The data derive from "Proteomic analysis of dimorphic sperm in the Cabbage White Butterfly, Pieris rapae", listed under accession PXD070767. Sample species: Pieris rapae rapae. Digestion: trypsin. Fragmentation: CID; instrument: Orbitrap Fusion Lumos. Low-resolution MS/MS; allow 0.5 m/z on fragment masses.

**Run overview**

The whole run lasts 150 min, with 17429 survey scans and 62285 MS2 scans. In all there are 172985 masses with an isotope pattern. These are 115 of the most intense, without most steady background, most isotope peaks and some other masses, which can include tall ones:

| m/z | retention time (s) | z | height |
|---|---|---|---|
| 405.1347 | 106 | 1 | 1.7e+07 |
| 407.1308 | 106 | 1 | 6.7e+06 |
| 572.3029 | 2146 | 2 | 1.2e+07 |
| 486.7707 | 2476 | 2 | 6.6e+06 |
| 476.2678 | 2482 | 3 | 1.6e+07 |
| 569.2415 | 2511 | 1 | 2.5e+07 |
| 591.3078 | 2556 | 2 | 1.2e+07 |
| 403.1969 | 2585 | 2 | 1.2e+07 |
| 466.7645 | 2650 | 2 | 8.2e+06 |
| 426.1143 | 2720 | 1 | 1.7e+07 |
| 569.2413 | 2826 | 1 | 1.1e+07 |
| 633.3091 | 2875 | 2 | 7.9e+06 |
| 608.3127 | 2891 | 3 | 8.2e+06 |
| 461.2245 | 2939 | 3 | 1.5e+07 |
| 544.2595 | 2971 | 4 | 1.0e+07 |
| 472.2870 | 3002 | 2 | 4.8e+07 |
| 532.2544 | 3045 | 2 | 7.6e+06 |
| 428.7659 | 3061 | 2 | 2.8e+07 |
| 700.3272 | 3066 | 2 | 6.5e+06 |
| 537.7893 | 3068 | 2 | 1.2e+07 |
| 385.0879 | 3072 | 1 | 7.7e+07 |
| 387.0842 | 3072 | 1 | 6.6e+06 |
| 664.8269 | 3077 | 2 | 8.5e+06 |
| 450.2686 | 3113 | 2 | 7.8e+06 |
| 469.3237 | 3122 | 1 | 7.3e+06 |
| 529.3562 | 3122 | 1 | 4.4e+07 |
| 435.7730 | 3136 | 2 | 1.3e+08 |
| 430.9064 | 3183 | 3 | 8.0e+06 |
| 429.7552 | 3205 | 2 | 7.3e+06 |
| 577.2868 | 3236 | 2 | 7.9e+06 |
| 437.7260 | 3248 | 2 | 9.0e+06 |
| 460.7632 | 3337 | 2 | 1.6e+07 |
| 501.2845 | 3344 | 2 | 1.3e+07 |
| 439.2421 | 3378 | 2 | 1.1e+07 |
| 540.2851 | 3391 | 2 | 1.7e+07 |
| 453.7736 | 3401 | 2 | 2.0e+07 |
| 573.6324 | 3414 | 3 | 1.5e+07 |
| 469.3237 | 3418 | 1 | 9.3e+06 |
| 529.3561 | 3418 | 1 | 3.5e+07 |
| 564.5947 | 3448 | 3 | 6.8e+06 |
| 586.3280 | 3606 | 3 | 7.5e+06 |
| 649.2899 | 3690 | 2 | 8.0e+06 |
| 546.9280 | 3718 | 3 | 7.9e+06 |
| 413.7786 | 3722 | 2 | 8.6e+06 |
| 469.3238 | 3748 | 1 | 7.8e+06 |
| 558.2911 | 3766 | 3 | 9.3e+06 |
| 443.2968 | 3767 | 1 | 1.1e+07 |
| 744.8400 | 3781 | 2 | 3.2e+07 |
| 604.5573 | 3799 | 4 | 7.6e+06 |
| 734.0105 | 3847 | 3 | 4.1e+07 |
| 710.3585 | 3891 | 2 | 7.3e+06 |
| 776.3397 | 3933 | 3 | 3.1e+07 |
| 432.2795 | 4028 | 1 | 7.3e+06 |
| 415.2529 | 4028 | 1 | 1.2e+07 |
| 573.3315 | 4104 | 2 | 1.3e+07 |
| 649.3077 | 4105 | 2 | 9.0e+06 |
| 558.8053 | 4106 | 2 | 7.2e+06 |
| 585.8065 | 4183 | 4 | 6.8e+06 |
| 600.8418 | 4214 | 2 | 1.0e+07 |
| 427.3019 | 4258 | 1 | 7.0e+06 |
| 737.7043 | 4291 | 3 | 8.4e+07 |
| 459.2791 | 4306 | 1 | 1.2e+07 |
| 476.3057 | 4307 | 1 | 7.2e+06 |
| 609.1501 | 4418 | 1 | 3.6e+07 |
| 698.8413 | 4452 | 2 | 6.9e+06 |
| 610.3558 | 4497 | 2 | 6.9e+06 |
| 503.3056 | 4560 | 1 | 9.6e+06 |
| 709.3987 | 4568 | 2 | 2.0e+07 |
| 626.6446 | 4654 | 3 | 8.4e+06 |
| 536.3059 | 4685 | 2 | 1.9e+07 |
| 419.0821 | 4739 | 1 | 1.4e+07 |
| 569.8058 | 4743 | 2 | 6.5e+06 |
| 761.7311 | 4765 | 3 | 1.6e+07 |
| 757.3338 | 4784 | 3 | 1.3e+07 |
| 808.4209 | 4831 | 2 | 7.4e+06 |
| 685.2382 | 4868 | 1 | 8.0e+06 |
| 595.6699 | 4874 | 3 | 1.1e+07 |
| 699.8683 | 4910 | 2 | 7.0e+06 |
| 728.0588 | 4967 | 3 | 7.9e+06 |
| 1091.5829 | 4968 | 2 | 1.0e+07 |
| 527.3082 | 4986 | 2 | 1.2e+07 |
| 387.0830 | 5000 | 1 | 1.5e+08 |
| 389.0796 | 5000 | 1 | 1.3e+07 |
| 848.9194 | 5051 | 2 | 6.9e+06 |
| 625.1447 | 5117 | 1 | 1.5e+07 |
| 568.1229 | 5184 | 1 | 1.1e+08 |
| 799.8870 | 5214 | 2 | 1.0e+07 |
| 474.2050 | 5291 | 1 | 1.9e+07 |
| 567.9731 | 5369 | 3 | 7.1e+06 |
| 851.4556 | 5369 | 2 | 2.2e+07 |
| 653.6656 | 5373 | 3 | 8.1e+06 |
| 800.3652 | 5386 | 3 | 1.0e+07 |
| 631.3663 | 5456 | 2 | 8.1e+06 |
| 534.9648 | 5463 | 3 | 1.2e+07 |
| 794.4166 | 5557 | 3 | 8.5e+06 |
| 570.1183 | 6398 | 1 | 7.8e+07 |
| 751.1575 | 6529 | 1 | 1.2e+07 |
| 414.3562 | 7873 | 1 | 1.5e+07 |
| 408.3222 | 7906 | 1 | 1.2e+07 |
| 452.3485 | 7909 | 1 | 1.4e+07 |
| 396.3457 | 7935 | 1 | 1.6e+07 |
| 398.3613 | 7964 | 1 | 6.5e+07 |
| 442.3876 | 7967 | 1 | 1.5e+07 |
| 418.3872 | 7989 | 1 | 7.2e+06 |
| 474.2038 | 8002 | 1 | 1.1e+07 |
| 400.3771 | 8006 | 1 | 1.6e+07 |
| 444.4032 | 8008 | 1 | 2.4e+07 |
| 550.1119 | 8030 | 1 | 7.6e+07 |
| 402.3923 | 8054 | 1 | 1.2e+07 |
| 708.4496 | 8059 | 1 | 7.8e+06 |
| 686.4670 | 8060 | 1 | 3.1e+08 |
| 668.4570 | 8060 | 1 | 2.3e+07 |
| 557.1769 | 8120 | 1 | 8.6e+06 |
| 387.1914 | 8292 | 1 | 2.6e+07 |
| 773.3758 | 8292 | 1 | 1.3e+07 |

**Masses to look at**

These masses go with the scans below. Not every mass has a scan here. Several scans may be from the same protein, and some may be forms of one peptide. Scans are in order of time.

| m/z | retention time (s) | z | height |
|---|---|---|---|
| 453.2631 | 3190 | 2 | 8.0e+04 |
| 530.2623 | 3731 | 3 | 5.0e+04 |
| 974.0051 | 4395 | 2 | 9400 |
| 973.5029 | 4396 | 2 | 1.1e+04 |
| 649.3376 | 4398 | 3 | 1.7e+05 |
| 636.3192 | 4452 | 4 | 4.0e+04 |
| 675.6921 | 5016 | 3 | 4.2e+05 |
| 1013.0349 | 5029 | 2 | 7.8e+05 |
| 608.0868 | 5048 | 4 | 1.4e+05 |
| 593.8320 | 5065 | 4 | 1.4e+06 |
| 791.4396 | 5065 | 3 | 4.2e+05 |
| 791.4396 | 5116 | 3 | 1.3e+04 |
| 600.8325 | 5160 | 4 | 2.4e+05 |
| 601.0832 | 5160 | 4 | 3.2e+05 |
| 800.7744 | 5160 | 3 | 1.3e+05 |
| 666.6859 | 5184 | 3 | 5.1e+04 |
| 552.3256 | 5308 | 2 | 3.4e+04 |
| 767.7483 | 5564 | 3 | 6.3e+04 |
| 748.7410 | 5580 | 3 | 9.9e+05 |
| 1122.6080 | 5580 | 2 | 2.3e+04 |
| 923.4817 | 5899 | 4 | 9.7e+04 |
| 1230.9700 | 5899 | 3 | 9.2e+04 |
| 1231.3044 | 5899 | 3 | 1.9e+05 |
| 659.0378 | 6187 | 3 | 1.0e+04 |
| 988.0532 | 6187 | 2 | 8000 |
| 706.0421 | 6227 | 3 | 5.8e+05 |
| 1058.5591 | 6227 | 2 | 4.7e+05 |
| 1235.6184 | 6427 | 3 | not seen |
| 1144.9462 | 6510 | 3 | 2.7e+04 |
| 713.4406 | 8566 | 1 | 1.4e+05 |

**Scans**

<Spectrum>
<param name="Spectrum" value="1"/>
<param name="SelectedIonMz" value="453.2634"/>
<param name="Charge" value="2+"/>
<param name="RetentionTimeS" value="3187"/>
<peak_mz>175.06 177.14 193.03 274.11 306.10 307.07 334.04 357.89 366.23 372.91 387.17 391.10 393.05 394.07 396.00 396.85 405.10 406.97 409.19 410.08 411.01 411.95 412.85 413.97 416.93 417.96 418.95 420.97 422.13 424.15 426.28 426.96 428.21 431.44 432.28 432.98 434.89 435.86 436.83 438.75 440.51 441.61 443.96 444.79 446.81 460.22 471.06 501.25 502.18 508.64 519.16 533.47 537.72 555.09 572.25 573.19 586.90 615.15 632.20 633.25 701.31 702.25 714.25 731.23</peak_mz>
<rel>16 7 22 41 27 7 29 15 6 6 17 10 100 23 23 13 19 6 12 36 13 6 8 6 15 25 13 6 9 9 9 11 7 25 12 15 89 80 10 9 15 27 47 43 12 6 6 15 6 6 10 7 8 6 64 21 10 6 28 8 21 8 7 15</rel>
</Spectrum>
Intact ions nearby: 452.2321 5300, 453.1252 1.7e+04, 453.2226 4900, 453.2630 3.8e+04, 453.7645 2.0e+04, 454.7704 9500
Labelled peaks:
mz,ion
175.06,y1 +R
274.11,y2 +V
387.17,y3 +I
501.25,y4 +N
572.25,y5 +A
334.04,b2 +[+57.0215]-YL
405.10,b3 +A
519.16,b4 +N
632.20,b5 +I
731.23,b6 +V
615.15,b5-17
714.25,b6-17
193.03,a1
306.10,a2
443.96,precursor-18^2
573.19,y5 isotope
633.25,b5 isotope
ID: [+57.0215]-YLANIVR, probability 0.70; alternatively anything else, probability 0.30

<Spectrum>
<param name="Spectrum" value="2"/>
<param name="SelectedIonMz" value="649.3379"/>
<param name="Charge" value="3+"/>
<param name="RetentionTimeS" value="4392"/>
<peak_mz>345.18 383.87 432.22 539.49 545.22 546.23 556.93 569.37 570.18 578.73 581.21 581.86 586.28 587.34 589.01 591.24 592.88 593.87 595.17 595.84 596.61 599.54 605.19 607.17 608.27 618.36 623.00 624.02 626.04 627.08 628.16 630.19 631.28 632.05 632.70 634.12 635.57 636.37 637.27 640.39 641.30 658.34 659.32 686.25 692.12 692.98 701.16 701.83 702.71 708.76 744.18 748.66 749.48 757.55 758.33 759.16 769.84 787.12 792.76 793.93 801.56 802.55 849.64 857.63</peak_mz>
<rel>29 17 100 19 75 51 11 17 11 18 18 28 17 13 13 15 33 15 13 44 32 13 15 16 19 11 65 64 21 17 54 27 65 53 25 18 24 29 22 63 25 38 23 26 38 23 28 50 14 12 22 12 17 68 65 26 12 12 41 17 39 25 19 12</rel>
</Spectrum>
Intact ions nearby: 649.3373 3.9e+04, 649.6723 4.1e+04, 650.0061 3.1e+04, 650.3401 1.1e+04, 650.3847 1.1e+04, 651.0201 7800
Labelled peaks:
mz,ion
345.18,y3 +IGR
432.22,y4 +S
545.22,y5 +I
658.34,y6 +L
757.55,y7 +V
595.17,b11^2
701.83,b13^2 +VL
801.56,b15^2 +IS
ID: GGNKETLDC[+57.0215]DVVLISIGR, probability 0.99

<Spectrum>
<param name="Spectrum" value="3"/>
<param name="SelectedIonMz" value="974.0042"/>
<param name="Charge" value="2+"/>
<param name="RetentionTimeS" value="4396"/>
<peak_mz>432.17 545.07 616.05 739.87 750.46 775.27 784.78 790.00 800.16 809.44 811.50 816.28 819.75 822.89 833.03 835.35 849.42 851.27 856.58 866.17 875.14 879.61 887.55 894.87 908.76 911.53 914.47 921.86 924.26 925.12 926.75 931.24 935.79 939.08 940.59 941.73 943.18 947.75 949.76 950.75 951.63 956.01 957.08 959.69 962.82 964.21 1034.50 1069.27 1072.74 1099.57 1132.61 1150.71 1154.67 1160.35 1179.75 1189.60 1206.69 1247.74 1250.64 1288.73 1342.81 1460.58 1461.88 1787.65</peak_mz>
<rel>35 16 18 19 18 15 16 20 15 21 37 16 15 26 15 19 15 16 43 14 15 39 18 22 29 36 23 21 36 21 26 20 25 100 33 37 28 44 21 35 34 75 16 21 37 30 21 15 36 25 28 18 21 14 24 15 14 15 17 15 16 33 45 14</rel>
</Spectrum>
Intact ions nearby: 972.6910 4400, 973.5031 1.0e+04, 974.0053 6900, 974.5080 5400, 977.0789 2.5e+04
Labelled peaks:
mz,ion
432.17,y4
545.07,y5 +I
856.58,y8 +VVL
1460.58,y13
1189.60,b11
1288.73,b12 +V
ID: GGNKETLDC[+57.0215]DVVLISIGR with an M+1 precursor, probability 0.55; alternatively anything else, probability 0.45

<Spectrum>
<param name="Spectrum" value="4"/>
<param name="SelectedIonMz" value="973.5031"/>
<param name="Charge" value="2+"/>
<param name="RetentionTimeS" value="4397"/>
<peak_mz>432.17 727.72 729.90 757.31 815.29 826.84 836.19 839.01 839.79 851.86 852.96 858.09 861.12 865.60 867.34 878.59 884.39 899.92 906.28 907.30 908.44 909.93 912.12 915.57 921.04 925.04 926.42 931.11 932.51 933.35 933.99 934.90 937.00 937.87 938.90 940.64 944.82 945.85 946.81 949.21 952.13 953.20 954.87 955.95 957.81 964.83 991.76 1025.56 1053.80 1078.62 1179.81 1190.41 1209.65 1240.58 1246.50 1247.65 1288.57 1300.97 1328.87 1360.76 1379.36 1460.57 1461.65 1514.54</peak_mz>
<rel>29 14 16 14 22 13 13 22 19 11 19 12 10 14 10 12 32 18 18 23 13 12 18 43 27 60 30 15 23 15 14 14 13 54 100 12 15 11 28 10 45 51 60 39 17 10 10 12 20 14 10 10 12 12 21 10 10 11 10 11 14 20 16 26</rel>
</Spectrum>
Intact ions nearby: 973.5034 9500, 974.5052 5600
Labelled peaks:
mz,ion
432.17,y4
757.31,y7 +VLI
1246.50,y11
1460.57,y13 +TL
815.29,b8
1288.57,b12
1514.54,b14 +LI
1247.65,y11 isotope
1461.65,y13 isotope
ID: GGNKETLDC[+57.0215]DVVLISIGR, probability 0.90

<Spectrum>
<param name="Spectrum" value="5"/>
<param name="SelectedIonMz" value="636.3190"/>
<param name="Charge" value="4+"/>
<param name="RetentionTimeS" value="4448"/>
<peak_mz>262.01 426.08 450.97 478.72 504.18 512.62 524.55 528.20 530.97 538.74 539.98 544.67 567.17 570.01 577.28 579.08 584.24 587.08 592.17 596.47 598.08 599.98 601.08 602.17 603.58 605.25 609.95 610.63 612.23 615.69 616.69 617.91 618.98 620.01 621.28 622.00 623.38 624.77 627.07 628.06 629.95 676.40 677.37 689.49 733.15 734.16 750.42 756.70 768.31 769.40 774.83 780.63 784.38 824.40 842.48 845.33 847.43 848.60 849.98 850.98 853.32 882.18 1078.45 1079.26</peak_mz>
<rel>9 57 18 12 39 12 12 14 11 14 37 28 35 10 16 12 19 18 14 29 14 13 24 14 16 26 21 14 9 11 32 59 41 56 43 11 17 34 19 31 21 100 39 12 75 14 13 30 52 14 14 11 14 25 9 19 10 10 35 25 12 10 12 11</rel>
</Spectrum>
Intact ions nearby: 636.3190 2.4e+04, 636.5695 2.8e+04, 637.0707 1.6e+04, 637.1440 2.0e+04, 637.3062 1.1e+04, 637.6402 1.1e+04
Labelled peaks:
mz,ion
676.40,y12^2
733.15,y13^2 +I
768.31,y14^2 +A
849.98,y15^2 +Y
567.17,y15^3
577.28,b5
1078.45,b10
596.47,b11^2 +I
624.77,b12^2 +G
ID: FQTTVPGIYAIGDC[+57.0215]IHGPM[+15.9949]LAHK, probability 0.90

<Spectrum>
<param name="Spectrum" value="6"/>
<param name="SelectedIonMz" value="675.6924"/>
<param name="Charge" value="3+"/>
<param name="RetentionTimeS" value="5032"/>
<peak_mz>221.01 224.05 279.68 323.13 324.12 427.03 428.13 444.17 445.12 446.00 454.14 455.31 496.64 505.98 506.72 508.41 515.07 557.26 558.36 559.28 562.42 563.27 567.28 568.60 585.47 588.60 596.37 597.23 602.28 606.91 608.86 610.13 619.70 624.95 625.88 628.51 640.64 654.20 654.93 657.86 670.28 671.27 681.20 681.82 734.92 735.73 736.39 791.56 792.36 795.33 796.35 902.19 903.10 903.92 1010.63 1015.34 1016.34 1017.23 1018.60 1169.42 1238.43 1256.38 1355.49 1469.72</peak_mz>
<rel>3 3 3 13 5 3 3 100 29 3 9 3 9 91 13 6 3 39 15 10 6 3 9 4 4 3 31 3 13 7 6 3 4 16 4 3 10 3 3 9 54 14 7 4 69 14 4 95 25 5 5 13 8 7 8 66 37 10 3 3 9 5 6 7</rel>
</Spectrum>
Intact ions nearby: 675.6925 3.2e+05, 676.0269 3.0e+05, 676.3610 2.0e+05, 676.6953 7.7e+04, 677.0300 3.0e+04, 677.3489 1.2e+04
Labelled peaks:
mz,ion
444.17,y4
557.26,y5 +L
670.28,y6 +L
1010.63,y10
505.98,y10^2
562.42,y11^2 +I
221.01,b2 +GY
902.19,b9
1015.34,b10 +I
1169.42,b12 +PG
1256.38,b13 +S
1355.49,b14 +V
734.92,b15^2 +L
791.56,b16^2 +L
496.64,y10-18^2
1238.43,b13-18
619.70,b13-18^2
445.12,y4 isotope
558.36,y5 isotope
671.27,y6 isotope
1016.34,b10 isotope
ID: GYPPSGDEVIPGSVLLPATR, probability 0.90

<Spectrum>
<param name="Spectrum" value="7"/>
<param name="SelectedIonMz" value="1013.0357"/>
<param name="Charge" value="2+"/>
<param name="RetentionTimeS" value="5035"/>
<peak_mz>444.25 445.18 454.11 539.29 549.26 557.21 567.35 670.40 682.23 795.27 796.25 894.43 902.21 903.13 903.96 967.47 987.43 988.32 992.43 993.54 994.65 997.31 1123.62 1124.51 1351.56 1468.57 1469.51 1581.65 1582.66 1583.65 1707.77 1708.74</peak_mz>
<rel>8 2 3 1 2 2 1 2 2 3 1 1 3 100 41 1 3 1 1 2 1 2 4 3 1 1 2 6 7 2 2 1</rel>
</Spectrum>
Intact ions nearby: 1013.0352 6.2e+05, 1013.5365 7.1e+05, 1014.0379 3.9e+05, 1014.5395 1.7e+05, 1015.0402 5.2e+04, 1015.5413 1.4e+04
The same neutral mass as scan 6, in a different charge state and at about the same time. The peaks in common include scan 6's b9, y4, y5 and y6.
Labelled peaks:
mz,ion
444.25,y4
557.21,y5 +L
670.40,y6 +L
1123.62,y11
903.13,y18^2
902.21,b9
1468.57,b15
1581.65,b16 +L
993.54,y10-17
997.31,b10-18
987.43,a10
445.18,y4 isotope
994.65,y10-17 isotope
1124.51,y11 isotope
1582.66,b16 isotope
ID: GYPPSGDEVIPGSVLLPATR, probability 0.90

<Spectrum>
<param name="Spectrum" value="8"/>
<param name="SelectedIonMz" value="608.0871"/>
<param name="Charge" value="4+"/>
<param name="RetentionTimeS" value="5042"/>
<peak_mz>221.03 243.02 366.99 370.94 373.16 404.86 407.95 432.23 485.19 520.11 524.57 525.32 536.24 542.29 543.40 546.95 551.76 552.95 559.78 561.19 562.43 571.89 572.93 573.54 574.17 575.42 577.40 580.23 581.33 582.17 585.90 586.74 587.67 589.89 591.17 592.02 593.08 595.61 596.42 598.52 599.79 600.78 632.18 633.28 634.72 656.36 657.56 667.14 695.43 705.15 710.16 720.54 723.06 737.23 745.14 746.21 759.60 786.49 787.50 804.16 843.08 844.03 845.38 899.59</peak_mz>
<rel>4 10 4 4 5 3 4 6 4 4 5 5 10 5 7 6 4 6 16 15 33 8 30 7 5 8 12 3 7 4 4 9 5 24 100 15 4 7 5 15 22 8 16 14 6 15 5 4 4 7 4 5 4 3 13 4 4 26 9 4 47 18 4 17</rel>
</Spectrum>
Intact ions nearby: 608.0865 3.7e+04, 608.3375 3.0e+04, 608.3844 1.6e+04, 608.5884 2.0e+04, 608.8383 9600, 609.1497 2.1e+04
Labelled peaks:
mz,ion
432.23,y3 +QER
561.19,y4 +E
632.18,y5 +A
745.14,y6 +I
559.78,y9^2 +PYI
845.38,y14^2
599.79,b10^2
656.36,b11^2 +L
786.49,b13^2 +PY
843.08,b14^2 +I
562.43,b14^3
899.59,b15^2 +I
591.17,b10-18^2 or b10-17^2
746.21,y6 isotope
ID: [+57.0215]-KKVDVLSEELLPYIIAEQER, probability 0.60; alternatively anything else, probability 0.40

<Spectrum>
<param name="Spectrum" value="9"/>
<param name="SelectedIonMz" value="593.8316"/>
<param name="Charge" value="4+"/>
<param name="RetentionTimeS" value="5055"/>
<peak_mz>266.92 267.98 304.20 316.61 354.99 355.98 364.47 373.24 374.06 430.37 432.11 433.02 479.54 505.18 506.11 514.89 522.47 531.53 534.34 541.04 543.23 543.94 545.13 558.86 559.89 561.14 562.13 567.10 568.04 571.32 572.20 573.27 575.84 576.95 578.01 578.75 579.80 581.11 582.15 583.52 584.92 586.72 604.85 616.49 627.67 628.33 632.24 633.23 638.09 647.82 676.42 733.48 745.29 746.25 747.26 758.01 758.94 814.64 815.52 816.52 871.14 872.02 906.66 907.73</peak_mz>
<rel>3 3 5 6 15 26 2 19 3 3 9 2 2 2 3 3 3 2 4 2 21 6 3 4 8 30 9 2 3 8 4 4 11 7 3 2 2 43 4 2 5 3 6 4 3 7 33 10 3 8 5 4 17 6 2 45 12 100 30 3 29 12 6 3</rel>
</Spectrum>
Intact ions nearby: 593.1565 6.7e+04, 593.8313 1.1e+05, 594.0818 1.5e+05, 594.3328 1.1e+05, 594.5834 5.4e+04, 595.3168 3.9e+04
Labelled peaks:
mz,ion
432.11,y3 +QER
561.14,y4 +E
632.24,y5 +A
745.29,y6 +I
373.24,y6^2
571.32,b10^2
676.42,b12^2 +LP
758.01,b13^2 +Y
814.64,b14^2 +I
871.14,b15^2 +I
581.11,b15^3
543.23,y4-18 or b14^3
433.02,y3 isotope
562.13,y4 isotope
633.23,y5 isotope
746.25,y6 isotope
ID: KKVDVLSEELLPYIIAEQER, probability 0.99

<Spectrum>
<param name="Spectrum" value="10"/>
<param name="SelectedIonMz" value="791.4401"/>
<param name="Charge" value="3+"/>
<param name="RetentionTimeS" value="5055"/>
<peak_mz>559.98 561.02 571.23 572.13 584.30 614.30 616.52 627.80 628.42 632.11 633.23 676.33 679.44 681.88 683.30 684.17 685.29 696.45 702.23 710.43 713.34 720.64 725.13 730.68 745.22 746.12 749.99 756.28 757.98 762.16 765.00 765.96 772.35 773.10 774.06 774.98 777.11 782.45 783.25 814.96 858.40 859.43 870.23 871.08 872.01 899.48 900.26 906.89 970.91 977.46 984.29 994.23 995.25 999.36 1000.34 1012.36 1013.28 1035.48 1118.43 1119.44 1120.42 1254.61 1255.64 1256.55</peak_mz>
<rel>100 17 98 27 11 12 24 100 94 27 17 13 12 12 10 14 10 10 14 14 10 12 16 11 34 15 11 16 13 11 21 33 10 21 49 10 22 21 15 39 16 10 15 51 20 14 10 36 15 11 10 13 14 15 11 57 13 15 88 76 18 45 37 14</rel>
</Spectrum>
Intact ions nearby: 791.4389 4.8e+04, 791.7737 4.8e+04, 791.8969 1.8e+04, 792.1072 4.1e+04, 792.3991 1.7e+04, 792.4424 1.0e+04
Same neutral mass as scan 9, in a different charge state and at about the same time. The peaks in common include scan 9's b10^2, b12^2, b13^2, b14^2, b15^2, y5 and y6.
Labelled peaks:
mz,ion
632.11,y5
745.22,y6 +I
858.40,y7 +I
1118.43,y9 +PY
683.30,b6
899.48,b8 +SE
571.23,b10^2 +EL
1254.61,b11 +L
627.80,b11^2
676.33,b12^2 +P
757.98,b13^2 +Y
814.96,b14^2 +I
871.08,b15^2 +I
906.89,b16^2 +A
970.91,b17^2 +E
1035.48,b18^2 +Q
746.12,y6 isotope
859.43,y7 isotope
1119.44,y9 isotope
1255.64,b11 isotope
ID: KKVDVLSEELLPYIIAEQER, probability 0.99

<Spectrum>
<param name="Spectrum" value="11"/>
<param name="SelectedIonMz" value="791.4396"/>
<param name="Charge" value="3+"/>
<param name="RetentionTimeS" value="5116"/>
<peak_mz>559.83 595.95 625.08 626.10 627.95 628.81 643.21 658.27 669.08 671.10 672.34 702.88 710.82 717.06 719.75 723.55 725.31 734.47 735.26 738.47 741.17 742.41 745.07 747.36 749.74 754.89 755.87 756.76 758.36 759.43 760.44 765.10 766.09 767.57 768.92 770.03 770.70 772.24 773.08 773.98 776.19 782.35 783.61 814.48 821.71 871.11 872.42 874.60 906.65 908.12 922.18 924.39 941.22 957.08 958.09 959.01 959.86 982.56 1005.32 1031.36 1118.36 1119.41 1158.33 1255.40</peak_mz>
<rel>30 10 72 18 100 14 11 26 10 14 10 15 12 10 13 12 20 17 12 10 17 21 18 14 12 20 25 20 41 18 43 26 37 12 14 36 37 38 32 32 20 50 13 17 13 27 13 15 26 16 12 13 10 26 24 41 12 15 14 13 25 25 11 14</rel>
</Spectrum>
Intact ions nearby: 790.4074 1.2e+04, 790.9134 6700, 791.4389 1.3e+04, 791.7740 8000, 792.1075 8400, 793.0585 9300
Same neutral mass as scan 9, at another charge. Recurring here: that scan's b13^2, b14^2, b15^2 and y6.
Labelled peaks:
mz,ion
745.07,y6
1118.36,y9 +PYI
627.95,b11^2
758.36,b13^2 +PY
814.48,b14^2 +I
871.11,b15^2 +I
906.65,b16^2 +A
ID: KKVDVLSEELLPYIIAEQER, probability 0.90

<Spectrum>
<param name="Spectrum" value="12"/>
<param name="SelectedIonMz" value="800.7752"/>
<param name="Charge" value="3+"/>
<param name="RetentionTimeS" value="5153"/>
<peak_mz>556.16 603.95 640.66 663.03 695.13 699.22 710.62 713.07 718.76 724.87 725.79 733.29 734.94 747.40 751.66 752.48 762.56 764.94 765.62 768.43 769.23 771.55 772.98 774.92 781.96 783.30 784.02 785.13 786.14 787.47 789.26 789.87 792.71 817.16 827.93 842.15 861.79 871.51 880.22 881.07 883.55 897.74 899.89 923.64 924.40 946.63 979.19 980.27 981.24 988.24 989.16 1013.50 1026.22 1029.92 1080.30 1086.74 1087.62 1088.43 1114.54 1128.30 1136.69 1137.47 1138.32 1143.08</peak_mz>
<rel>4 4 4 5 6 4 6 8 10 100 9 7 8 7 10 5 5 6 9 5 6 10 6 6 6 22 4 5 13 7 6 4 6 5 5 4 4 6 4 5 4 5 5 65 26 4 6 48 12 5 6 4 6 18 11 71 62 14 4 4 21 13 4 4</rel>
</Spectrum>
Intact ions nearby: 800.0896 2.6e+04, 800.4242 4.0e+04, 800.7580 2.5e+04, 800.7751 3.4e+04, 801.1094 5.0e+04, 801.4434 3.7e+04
Labelled peaks:
mz,ion
923.64,y15^2
980.27,y16^2 +L
1029.92,y17^2 +V
1086.74,y18^2 +D
1136.69,y19^2 +V
771.55,b7
1013.50,b9 +EL
ID: KVDVLSEELLPYIIAEQERR, probability 0.90

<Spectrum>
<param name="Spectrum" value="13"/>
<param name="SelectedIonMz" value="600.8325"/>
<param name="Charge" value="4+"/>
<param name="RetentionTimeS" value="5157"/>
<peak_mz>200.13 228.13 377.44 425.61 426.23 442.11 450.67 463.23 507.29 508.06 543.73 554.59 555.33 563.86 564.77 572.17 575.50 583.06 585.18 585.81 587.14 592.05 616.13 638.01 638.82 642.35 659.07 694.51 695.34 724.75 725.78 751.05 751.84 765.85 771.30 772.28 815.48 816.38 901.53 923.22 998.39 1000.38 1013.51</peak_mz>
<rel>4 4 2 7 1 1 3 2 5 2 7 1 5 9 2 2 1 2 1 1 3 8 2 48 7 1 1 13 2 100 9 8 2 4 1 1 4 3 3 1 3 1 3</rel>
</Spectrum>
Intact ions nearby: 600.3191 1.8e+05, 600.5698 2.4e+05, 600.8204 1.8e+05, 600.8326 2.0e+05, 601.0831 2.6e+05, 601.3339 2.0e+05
Labelled peaks:
mz,ion
901.53,y7
638.01,y10^2 +PYI
425.61,y10^3
694.51,y11^2 +L
815.48,y13^2 +EL
587.14,y14^3 +E
616.13,y15^3 +S
228.13,b2 +KV
555.33,b5 +DVL
450.67,b8^2 +SEE
1013.51,b9 +L
507.29,b9^2
563.86,b10^2 +L
200.13,a2
ID: KVDVLSEELLPYIIAEQERR, probability 0.99

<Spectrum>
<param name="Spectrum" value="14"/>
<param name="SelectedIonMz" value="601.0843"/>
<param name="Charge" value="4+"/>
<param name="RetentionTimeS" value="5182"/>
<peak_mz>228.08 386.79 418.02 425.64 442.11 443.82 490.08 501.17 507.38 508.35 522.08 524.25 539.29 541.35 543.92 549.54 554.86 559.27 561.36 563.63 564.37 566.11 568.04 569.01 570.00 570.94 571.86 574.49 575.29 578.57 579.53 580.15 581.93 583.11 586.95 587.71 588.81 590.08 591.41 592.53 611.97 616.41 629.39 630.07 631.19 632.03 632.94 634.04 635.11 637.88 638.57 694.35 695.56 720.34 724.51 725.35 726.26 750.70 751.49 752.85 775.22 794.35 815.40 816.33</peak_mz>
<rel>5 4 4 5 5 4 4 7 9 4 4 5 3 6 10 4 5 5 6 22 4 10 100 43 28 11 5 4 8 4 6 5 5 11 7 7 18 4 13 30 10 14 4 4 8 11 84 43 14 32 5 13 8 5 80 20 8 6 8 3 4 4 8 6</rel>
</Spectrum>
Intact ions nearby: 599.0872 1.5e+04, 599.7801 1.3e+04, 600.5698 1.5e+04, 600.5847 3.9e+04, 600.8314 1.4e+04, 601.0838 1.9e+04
Labelled peaks:
mz,ion
637.88,y10^2
228.08,b2 +KV
507.38,b9^2
563.63,b10^2 +L
694.35,y11^2 or b12^2
ID: KVDVLSEELLPYIIAEQERR with an M+1 precursor, probability 0.98

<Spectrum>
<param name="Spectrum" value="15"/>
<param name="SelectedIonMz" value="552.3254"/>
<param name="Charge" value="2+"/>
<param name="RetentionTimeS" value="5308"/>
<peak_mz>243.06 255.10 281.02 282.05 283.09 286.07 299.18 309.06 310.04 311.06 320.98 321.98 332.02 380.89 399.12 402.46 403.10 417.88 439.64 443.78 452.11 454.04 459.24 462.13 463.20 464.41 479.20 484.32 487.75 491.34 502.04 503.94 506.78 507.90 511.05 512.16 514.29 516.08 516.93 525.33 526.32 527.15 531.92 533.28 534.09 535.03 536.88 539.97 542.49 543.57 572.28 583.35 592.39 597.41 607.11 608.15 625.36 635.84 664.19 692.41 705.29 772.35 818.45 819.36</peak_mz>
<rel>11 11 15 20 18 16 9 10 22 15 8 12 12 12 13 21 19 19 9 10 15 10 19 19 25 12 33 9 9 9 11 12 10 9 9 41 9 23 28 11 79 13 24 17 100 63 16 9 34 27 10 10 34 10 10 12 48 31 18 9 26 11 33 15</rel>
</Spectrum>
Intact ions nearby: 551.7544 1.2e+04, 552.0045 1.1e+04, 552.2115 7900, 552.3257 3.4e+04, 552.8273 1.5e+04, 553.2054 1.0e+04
Labelled peaks:
mz,ion
332.02,y3 +ANK
479.20,y4 +F
592.39,y5 +I
705.29,y6 +L
818.45,y7 +L
286.07,b3 +DAV
399.12,b4 +L
512.16,b5 +L
625.36,b6 +I
772.35,b7 +F
243.06,y2-18
819.36,y7 isotope
ID: DAVLLIFANK, probability 0.99

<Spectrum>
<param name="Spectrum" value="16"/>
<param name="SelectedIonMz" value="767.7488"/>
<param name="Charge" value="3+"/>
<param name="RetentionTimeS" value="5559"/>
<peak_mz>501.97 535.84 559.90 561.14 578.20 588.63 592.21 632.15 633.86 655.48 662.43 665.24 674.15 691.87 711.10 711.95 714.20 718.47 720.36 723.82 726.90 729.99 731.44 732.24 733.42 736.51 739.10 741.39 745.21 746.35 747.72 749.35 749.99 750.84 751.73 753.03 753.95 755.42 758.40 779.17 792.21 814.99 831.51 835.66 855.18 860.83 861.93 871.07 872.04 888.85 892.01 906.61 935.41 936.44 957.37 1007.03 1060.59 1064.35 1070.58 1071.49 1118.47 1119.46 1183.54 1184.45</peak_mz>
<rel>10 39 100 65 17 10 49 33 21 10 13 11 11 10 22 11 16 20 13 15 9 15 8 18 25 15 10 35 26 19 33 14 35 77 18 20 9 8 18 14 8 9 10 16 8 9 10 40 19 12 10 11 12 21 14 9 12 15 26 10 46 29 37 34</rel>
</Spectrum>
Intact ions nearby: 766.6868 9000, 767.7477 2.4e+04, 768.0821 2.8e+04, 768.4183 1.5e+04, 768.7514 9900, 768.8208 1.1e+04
Labelled peaks: nothing assigned
ID: no peptide assigned

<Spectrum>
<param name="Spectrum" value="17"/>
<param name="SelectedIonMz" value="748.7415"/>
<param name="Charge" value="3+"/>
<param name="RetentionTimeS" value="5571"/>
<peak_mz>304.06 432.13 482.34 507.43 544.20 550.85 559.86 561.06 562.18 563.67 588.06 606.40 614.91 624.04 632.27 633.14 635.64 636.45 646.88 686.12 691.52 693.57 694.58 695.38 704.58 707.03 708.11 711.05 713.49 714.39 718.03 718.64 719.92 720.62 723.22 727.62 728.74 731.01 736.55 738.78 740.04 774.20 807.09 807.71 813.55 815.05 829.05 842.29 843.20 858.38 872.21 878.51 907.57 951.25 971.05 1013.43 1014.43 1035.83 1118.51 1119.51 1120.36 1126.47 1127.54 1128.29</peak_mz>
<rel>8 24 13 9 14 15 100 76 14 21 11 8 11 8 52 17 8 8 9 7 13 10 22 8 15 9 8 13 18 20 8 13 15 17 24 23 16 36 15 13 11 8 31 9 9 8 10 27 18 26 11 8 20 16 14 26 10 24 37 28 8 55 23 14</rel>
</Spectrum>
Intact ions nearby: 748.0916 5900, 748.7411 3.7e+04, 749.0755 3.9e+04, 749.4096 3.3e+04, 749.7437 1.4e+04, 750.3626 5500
Relative to scan 11, the neutral mass is about 128.09 Da lighter. The peaks in common include that scan's y9. Shifted by that mass, divided by the ion's charge: scan 11's b11^2 to 563.67 (b10^2 here), b15^2 to 807.09 (b14^2 here).
Labelled peaks:
mz,ion
304.06,y2 +ER
432.13,y3 +Q
632.27,y5 +AE
858.38,y7 +II
1118.51,y9 +PY
559.86,y9^2
1013.43,b9
507.43,b9^2
1126.47,b10 +L
563.67,b10^2
807.09,b14^2
971.05,b17^2 +AEQ
544.20,y4-17
633.14,y5 isotope
1014.43,b9 isotope
1119.51,y9 isotope
1127.54,b10 isotope
ID: KVDVLSEELLPYIIAEQER, probability 0.99

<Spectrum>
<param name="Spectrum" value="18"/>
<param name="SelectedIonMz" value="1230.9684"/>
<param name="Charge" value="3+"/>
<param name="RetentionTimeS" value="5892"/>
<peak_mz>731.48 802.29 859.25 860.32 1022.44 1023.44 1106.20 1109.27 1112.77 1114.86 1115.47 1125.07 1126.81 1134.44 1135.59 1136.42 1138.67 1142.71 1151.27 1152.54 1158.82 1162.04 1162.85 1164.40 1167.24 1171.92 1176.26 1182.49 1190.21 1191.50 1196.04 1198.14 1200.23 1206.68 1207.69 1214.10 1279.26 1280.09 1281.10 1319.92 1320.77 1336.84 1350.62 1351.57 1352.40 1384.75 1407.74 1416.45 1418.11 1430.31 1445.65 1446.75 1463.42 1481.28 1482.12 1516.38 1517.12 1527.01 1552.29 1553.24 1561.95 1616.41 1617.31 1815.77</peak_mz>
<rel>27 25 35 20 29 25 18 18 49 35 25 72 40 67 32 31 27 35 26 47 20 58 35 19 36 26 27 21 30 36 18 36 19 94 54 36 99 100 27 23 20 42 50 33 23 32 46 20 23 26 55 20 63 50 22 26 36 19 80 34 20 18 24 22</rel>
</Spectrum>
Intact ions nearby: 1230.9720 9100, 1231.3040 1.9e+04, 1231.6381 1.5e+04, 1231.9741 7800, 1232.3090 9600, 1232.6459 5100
Labelled peaks:
mz,ion
802.29,y8
859.25,y9 +G
1022.44,y10 +Y
1151.27,y11 +E
1350.62,y13 +AQ
1463.42,y14 +L
1134.44,b11
1191.50,b12 +G
1114.86,b23^2
1206.68,b25^2 +LA
1416.45,b28^2 +QEY
1516.38,b31^2 +GAA
1552.29,b32^2 +A
1616.41,b33^2 +E
1164.40,y23-18^2
1279.26,y26^2 or y12
860.32,y9 isotope
1135.59,b11 isotope
1351.57,y13 isotope
ID: ATDVILGTHIIGPGGGELINEAVLAQEYGAAAEDVAR, probability 0.90

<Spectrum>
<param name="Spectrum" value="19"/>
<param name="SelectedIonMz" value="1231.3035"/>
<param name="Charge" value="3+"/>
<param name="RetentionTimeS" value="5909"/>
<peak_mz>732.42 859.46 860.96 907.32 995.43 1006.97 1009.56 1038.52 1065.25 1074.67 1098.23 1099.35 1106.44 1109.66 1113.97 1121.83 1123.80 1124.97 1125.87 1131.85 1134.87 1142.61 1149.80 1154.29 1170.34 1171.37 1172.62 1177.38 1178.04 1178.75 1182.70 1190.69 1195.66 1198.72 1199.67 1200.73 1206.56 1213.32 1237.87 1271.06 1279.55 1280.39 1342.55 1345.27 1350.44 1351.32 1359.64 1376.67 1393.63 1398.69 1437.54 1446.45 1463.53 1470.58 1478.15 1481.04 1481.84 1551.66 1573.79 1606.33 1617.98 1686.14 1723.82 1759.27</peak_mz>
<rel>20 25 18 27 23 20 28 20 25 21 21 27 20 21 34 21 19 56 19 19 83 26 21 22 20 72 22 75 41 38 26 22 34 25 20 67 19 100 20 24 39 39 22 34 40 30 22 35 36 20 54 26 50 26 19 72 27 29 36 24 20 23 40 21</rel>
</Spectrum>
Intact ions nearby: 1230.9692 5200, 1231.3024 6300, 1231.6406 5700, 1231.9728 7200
Labelled peaks:
mz,ion
859.46,y9
1279.55,y12 +QEY
1350.44,y13 +A
1463.53,y14 +L
732.42,y14^2
995.43,y19^2
1065.25,b22^2
1171.37,b24^2 +VL
1206.56,b25^2 +A
1481.04,b30^2
1551.66,b32^2 +AA
1723.82,b35^2 +EDV
1446.45,y14-17
1351.32,y13 isotope
ID: ATDVILGTHIIGPGGGELINEAVLAQEYGAAAEDVAR with an M+1 precursor, probability 0.90

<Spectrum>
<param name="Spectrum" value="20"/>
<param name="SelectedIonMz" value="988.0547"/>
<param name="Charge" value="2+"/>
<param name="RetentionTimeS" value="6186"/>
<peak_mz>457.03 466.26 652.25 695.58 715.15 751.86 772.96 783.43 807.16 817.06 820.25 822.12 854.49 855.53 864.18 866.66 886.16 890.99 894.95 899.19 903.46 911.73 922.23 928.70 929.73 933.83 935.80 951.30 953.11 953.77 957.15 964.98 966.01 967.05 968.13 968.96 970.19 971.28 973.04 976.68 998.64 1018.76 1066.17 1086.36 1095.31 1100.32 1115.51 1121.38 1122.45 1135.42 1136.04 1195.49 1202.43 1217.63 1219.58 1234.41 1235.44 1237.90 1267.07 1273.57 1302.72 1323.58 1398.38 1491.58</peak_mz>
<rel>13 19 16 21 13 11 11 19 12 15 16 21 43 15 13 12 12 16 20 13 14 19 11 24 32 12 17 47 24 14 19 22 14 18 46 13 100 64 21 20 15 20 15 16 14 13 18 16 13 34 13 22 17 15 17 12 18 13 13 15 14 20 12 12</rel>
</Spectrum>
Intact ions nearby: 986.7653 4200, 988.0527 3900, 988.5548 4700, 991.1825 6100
Labelled peaks:
mz,ion
466.26,y3 +YQR
652.25,y5 +SV
951.30,y8 +ELG
1121.38,y10 +GL
1234.41,y11 +I
457.03,b4
854.49,b9
1323.58,b14
1135.42,b12-18
855.53,b9 isotope
1122.45,y10 isotope
ID: MLVIGAGVIGLELGSVYQR, probability 0.99

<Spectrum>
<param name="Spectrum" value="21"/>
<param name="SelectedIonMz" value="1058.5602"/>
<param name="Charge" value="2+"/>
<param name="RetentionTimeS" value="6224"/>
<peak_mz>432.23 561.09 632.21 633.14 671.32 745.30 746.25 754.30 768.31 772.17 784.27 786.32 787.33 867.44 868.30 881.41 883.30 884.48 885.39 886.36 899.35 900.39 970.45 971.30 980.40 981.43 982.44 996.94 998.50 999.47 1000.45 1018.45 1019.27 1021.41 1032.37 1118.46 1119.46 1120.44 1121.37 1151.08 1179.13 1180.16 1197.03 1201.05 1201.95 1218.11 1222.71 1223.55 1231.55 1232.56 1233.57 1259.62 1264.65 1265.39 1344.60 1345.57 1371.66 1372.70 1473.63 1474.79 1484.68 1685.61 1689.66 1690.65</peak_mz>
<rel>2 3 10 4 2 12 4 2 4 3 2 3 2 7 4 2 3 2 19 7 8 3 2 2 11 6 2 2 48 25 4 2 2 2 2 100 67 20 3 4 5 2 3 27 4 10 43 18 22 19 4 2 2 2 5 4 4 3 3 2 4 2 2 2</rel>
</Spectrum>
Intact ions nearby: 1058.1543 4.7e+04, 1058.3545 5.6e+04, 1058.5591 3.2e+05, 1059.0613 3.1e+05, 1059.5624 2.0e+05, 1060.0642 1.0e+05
Compared with scan 17, this peptide measures about 128.10 Da lighter. Recurring here: that scan's y5 and y9. Moved by the same mass: that scan's b9 to 885.39 (b8 here), b10 to 998.50 (b9 here).
Labelled peaks:
mz,ion
561.09,y4
632.21,y5 +A
745.30,y6 +I
1021.41,y8 +YI
1118.46,y9 +P
1231.55,y10 +L
1344.60,y11 +L
1473.63,y12 +E
772.17,b7
885.39,b8 +L
998.50,b9 +L
1371.66,b12 +PYI
1484.68,b13 +I
754.30,b7-18
867.44,b8-18
980.40,b9-18
970.45,a9
633.14,y5 isotope
746.25,y6 isotope
886.36,b8 isotope
999.47,b9 isotope
1119.46,y9 isotope
1232.56,y10 isotope
1345.57,y11 isotope
1372.70,b12 isotope
1474.79,y12 isotope
ID: VDVLSEELLPYIIAEQER, probability 0.99

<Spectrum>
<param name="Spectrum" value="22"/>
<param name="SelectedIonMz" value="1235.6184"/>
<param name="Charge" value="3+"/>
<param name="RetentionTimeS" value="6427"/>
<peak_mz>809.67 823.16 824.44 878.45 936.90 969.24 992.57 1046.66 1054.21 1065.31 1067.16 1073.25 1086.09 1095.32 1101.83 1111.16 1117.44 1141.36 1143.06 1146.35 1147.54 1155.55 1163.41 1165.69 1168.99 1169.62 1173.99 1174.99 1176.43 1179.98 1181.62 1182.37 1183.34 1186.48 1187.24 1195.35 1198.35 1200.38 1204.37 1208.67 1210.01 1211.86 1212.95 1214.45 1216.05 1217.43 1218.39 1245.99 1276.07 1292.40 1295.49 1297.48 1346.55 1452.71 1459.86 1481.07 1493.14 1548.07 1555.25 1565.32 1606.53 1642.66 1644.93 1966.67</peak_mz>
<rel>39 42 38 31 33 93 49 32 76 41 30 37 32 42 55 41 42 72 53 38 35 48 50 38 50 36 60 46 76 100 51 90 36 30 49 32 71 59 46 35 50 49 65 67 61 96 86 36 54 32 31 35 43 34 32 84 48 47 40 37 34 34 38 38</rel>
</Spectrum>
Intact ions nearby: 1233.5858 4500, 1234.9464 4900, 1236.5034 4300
Labelled peaks:
mz,ion
992.57,y9
936.90,y17^2
1493.14,y27^2
1216.05,y22^2 or b21^2
ID: M[+15.9949]LSEDELRDAVLLIFANKQDLPNAMNAAEITDK, probability 0.55; alternatively anything else, probability 0.45

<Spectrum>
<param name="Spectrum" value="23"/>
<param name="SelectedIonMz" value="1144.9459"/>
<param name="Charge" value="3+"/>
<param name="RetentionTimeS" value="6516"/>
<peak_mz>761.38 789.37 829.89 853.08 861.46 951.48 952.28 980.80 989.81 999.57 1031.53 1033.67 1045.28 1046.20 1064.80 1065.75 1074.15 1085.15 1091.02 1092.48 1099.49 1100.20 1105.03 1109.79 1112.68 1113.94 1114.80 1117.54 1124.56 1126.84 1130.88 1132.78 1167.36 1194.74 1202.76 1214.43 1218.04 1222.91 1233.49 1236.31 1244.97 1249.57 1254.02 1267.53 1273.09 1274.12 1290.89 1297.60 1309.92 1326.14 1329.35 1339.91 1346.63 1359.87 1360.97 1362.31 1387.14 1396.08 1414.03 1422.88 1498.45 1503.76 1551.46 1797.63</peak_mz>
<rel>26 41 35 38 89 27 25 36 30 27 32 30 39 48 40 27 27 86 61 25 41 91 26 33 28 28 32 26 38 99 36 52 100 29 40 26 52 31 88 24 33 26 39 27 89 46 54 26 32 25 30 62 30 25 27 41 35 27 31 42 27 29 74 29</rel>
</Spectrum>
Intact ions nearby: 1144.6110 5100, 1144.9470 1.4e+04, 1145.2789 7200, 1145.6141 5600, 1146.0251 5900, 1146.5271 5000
Labelled peaks:
mz,ion
861.46,y9
1167.36,y22^2
1218.04,y23^2 +T
1267.53,y24^2 +V
1099.49,b11
980.80,b19^2
1551.46,b30^2
1100.20,b21-18^2
1045.28,y20^2 or b20^2
ID: NIIIATGSEVTPFPGVTFDEQQIITSTGALALK with an M+1 precursor, probability 0.45; alternatively N[+0.9840]IIIATGSEVTPFPGVTFDEQQIITSTGALALK, probability 0.05; alternatively anything else, probability 0.50
Either deamidation, or the instrument picked a heavier isotope.

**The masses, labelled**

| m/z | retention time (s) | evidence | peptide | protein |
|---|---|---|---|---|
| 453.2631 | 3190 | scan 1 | [+57.0215]-YLANIVR (uncertain) | Uncharacterized protein (A0A821VVD4), if the peptide is right |
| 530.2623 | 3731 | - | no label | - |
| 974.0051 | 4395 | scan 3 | GGNKETLDC[+57.0215]DVVLISIGR with an M+1 precursor (uncertain) | Dihydrolipoyl dehydrogenase (A0A821UZ58), if the peptide is right |
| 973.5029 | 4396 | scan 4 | GGNKETLDC[+57.0215]DVVLISIGR | Dihydrolipoyl dehydrogenase (A0A821UZ58) |
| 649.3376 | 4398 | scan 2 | GGNKETLDC[+57.0215]DVVLISIGR | Dihydrolipoyl dehydrogenase (A0A821UZ58) |
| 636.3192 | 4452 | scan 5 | FQTTVPGIYAIGDC[+57.0215]IHGPM[+15.9949]LAHK | Dihydrolipoyl dehydrogenase (A0A821UZ58) |
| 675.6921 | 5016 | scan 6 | GYPPSGDEVIPGSVLLPATR | Uncharacterized protein (A0A821VVD4) |
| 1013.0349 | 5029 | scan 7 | GYPPSGDEVIPGSVLLPATR | Uncharacterized protein (A0A821VVD4) |
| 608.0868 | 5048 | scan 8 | [+57.0215]-KKVDVLSEELLPYIIAEQER (uncertain) | Uncharacterized protein (A0A821VVD4), if the peptide is right |
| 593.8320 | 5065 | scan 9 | KKVDVLSEELLPYIIAEQER | Uncharacterized protein (A0A821VVD4) |
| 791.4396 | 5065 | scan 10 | KKVDVLSEELLPYIIAEQER | Uncharacterized protein (A0A821VVD4) |
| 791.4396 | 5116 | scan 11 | KKVDVLSEELLPYIIAEQER | Uncharacterized protein (A0A821VVD4) |
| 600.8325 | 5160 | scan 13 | KVDVLSEELLPYIIAEQERR | Uncharacterized protein (A0A821VVD4) |
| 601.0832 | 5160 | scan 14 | KVDVLSEELLPYIIAEQERR with an M+1 precursor | Uncharacterized protein (A0A821VVD4) |
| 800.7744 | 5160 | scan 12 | KVDVLSEELLPYIIAEQERR | Uncharacterized protein (A0A821VVD4) |
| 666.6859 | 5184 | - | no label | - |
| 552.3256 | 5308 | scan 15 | DAVLLIFANK | ADP-ribosylation factor (A0A9P0TC11) |
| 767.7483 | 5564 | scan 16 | no label | - |
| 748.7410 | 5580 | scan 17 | KVDVLSEELLPYIIAEQER | Uncharacterized protein (A0A821VVD4) |
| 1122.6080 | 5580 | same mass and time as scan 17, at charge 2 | KVDVLSEELLPYIIAEQER | Uncharacterized protein (A0A821VVD4) |
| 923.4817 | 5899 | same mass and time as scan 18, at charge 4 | ATDVILGTHIIGPGGGELINEAVLAQEYGAAAEDVAR | Dihydrolipoyl dehydrogenase (A0A821UZ58) |
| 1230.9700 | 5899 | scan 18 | ATDVILGTHIIGPGGGELINEAVLAQEYGAAAEDVAR | Dihydrolipoyl dehydrogenase (A0A821UZ58) |
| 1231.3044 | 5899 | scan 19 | ATDVILGTHIIGPGGGELINEAVLAQEYGAAAEDVAR with an M+1 precursor | Dihydrolipoyl dehydrogenase (A0A821UZ58) |
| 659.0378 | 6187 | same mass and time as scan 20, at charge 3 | MLVIGAGVIGLELGSVYQR | Dihydrolipoyl dehydrogenase (A0A821UZ58) |
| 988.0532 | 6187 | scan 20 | MLVIGAGVIGLELGSVYQR | Dihydrolipoyl dehydrogenase (A0A821UZ58) |
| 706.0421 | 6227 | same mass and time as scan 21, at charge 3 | VDVLSEELLPYIIAEQER | Uncharacterized protein (A0A821VVD4) |
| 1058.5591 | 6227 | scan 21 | VDVLSEELLPYIIAEQER | Uncharacterized protein (A0A821VVD4) |
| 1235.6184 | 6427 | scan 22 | M[+15.9949]LSEDELRDAVLLIFANKQDLPNAMNAAEITDK (uncertain) | ADP-ribosylation factor (A0A9P0TC11), if the peptide is right |
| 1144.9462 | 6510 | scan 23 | NIIIATGSEVTPFPGVTFDEQQIITSTGALALK with an M+1 precursor (only a guess) | Dihydrolipoyl dehydrogenase (A0A821UZ58), if the peptide is right |
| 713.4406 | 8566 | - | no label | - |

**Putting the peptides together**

- Scans 2, 4, 5, 18, 19 and 20: 4 peptides of Dihydrolipoyl dehydrogenase (PMACD_LOCUS11137, A0A821UZ58, Pieris macdunnoughi). These scans cover residues 203-221, 284-301, 329-351 and 432-468 of its 495 residues. Scans 3 and 23 may belong here too.
- Scans 6, 7, 9, 10, 11, 12, 13, 14, 17 and 21: 5 peptides of Uncharacterized protein (PMACD_LOCUS12373, A0A821VVD4, Pieris macdunnoughi). These scans cover residues 16-35 and 56-76 of its 666 residues. Scans 1 and 8 may belong here too.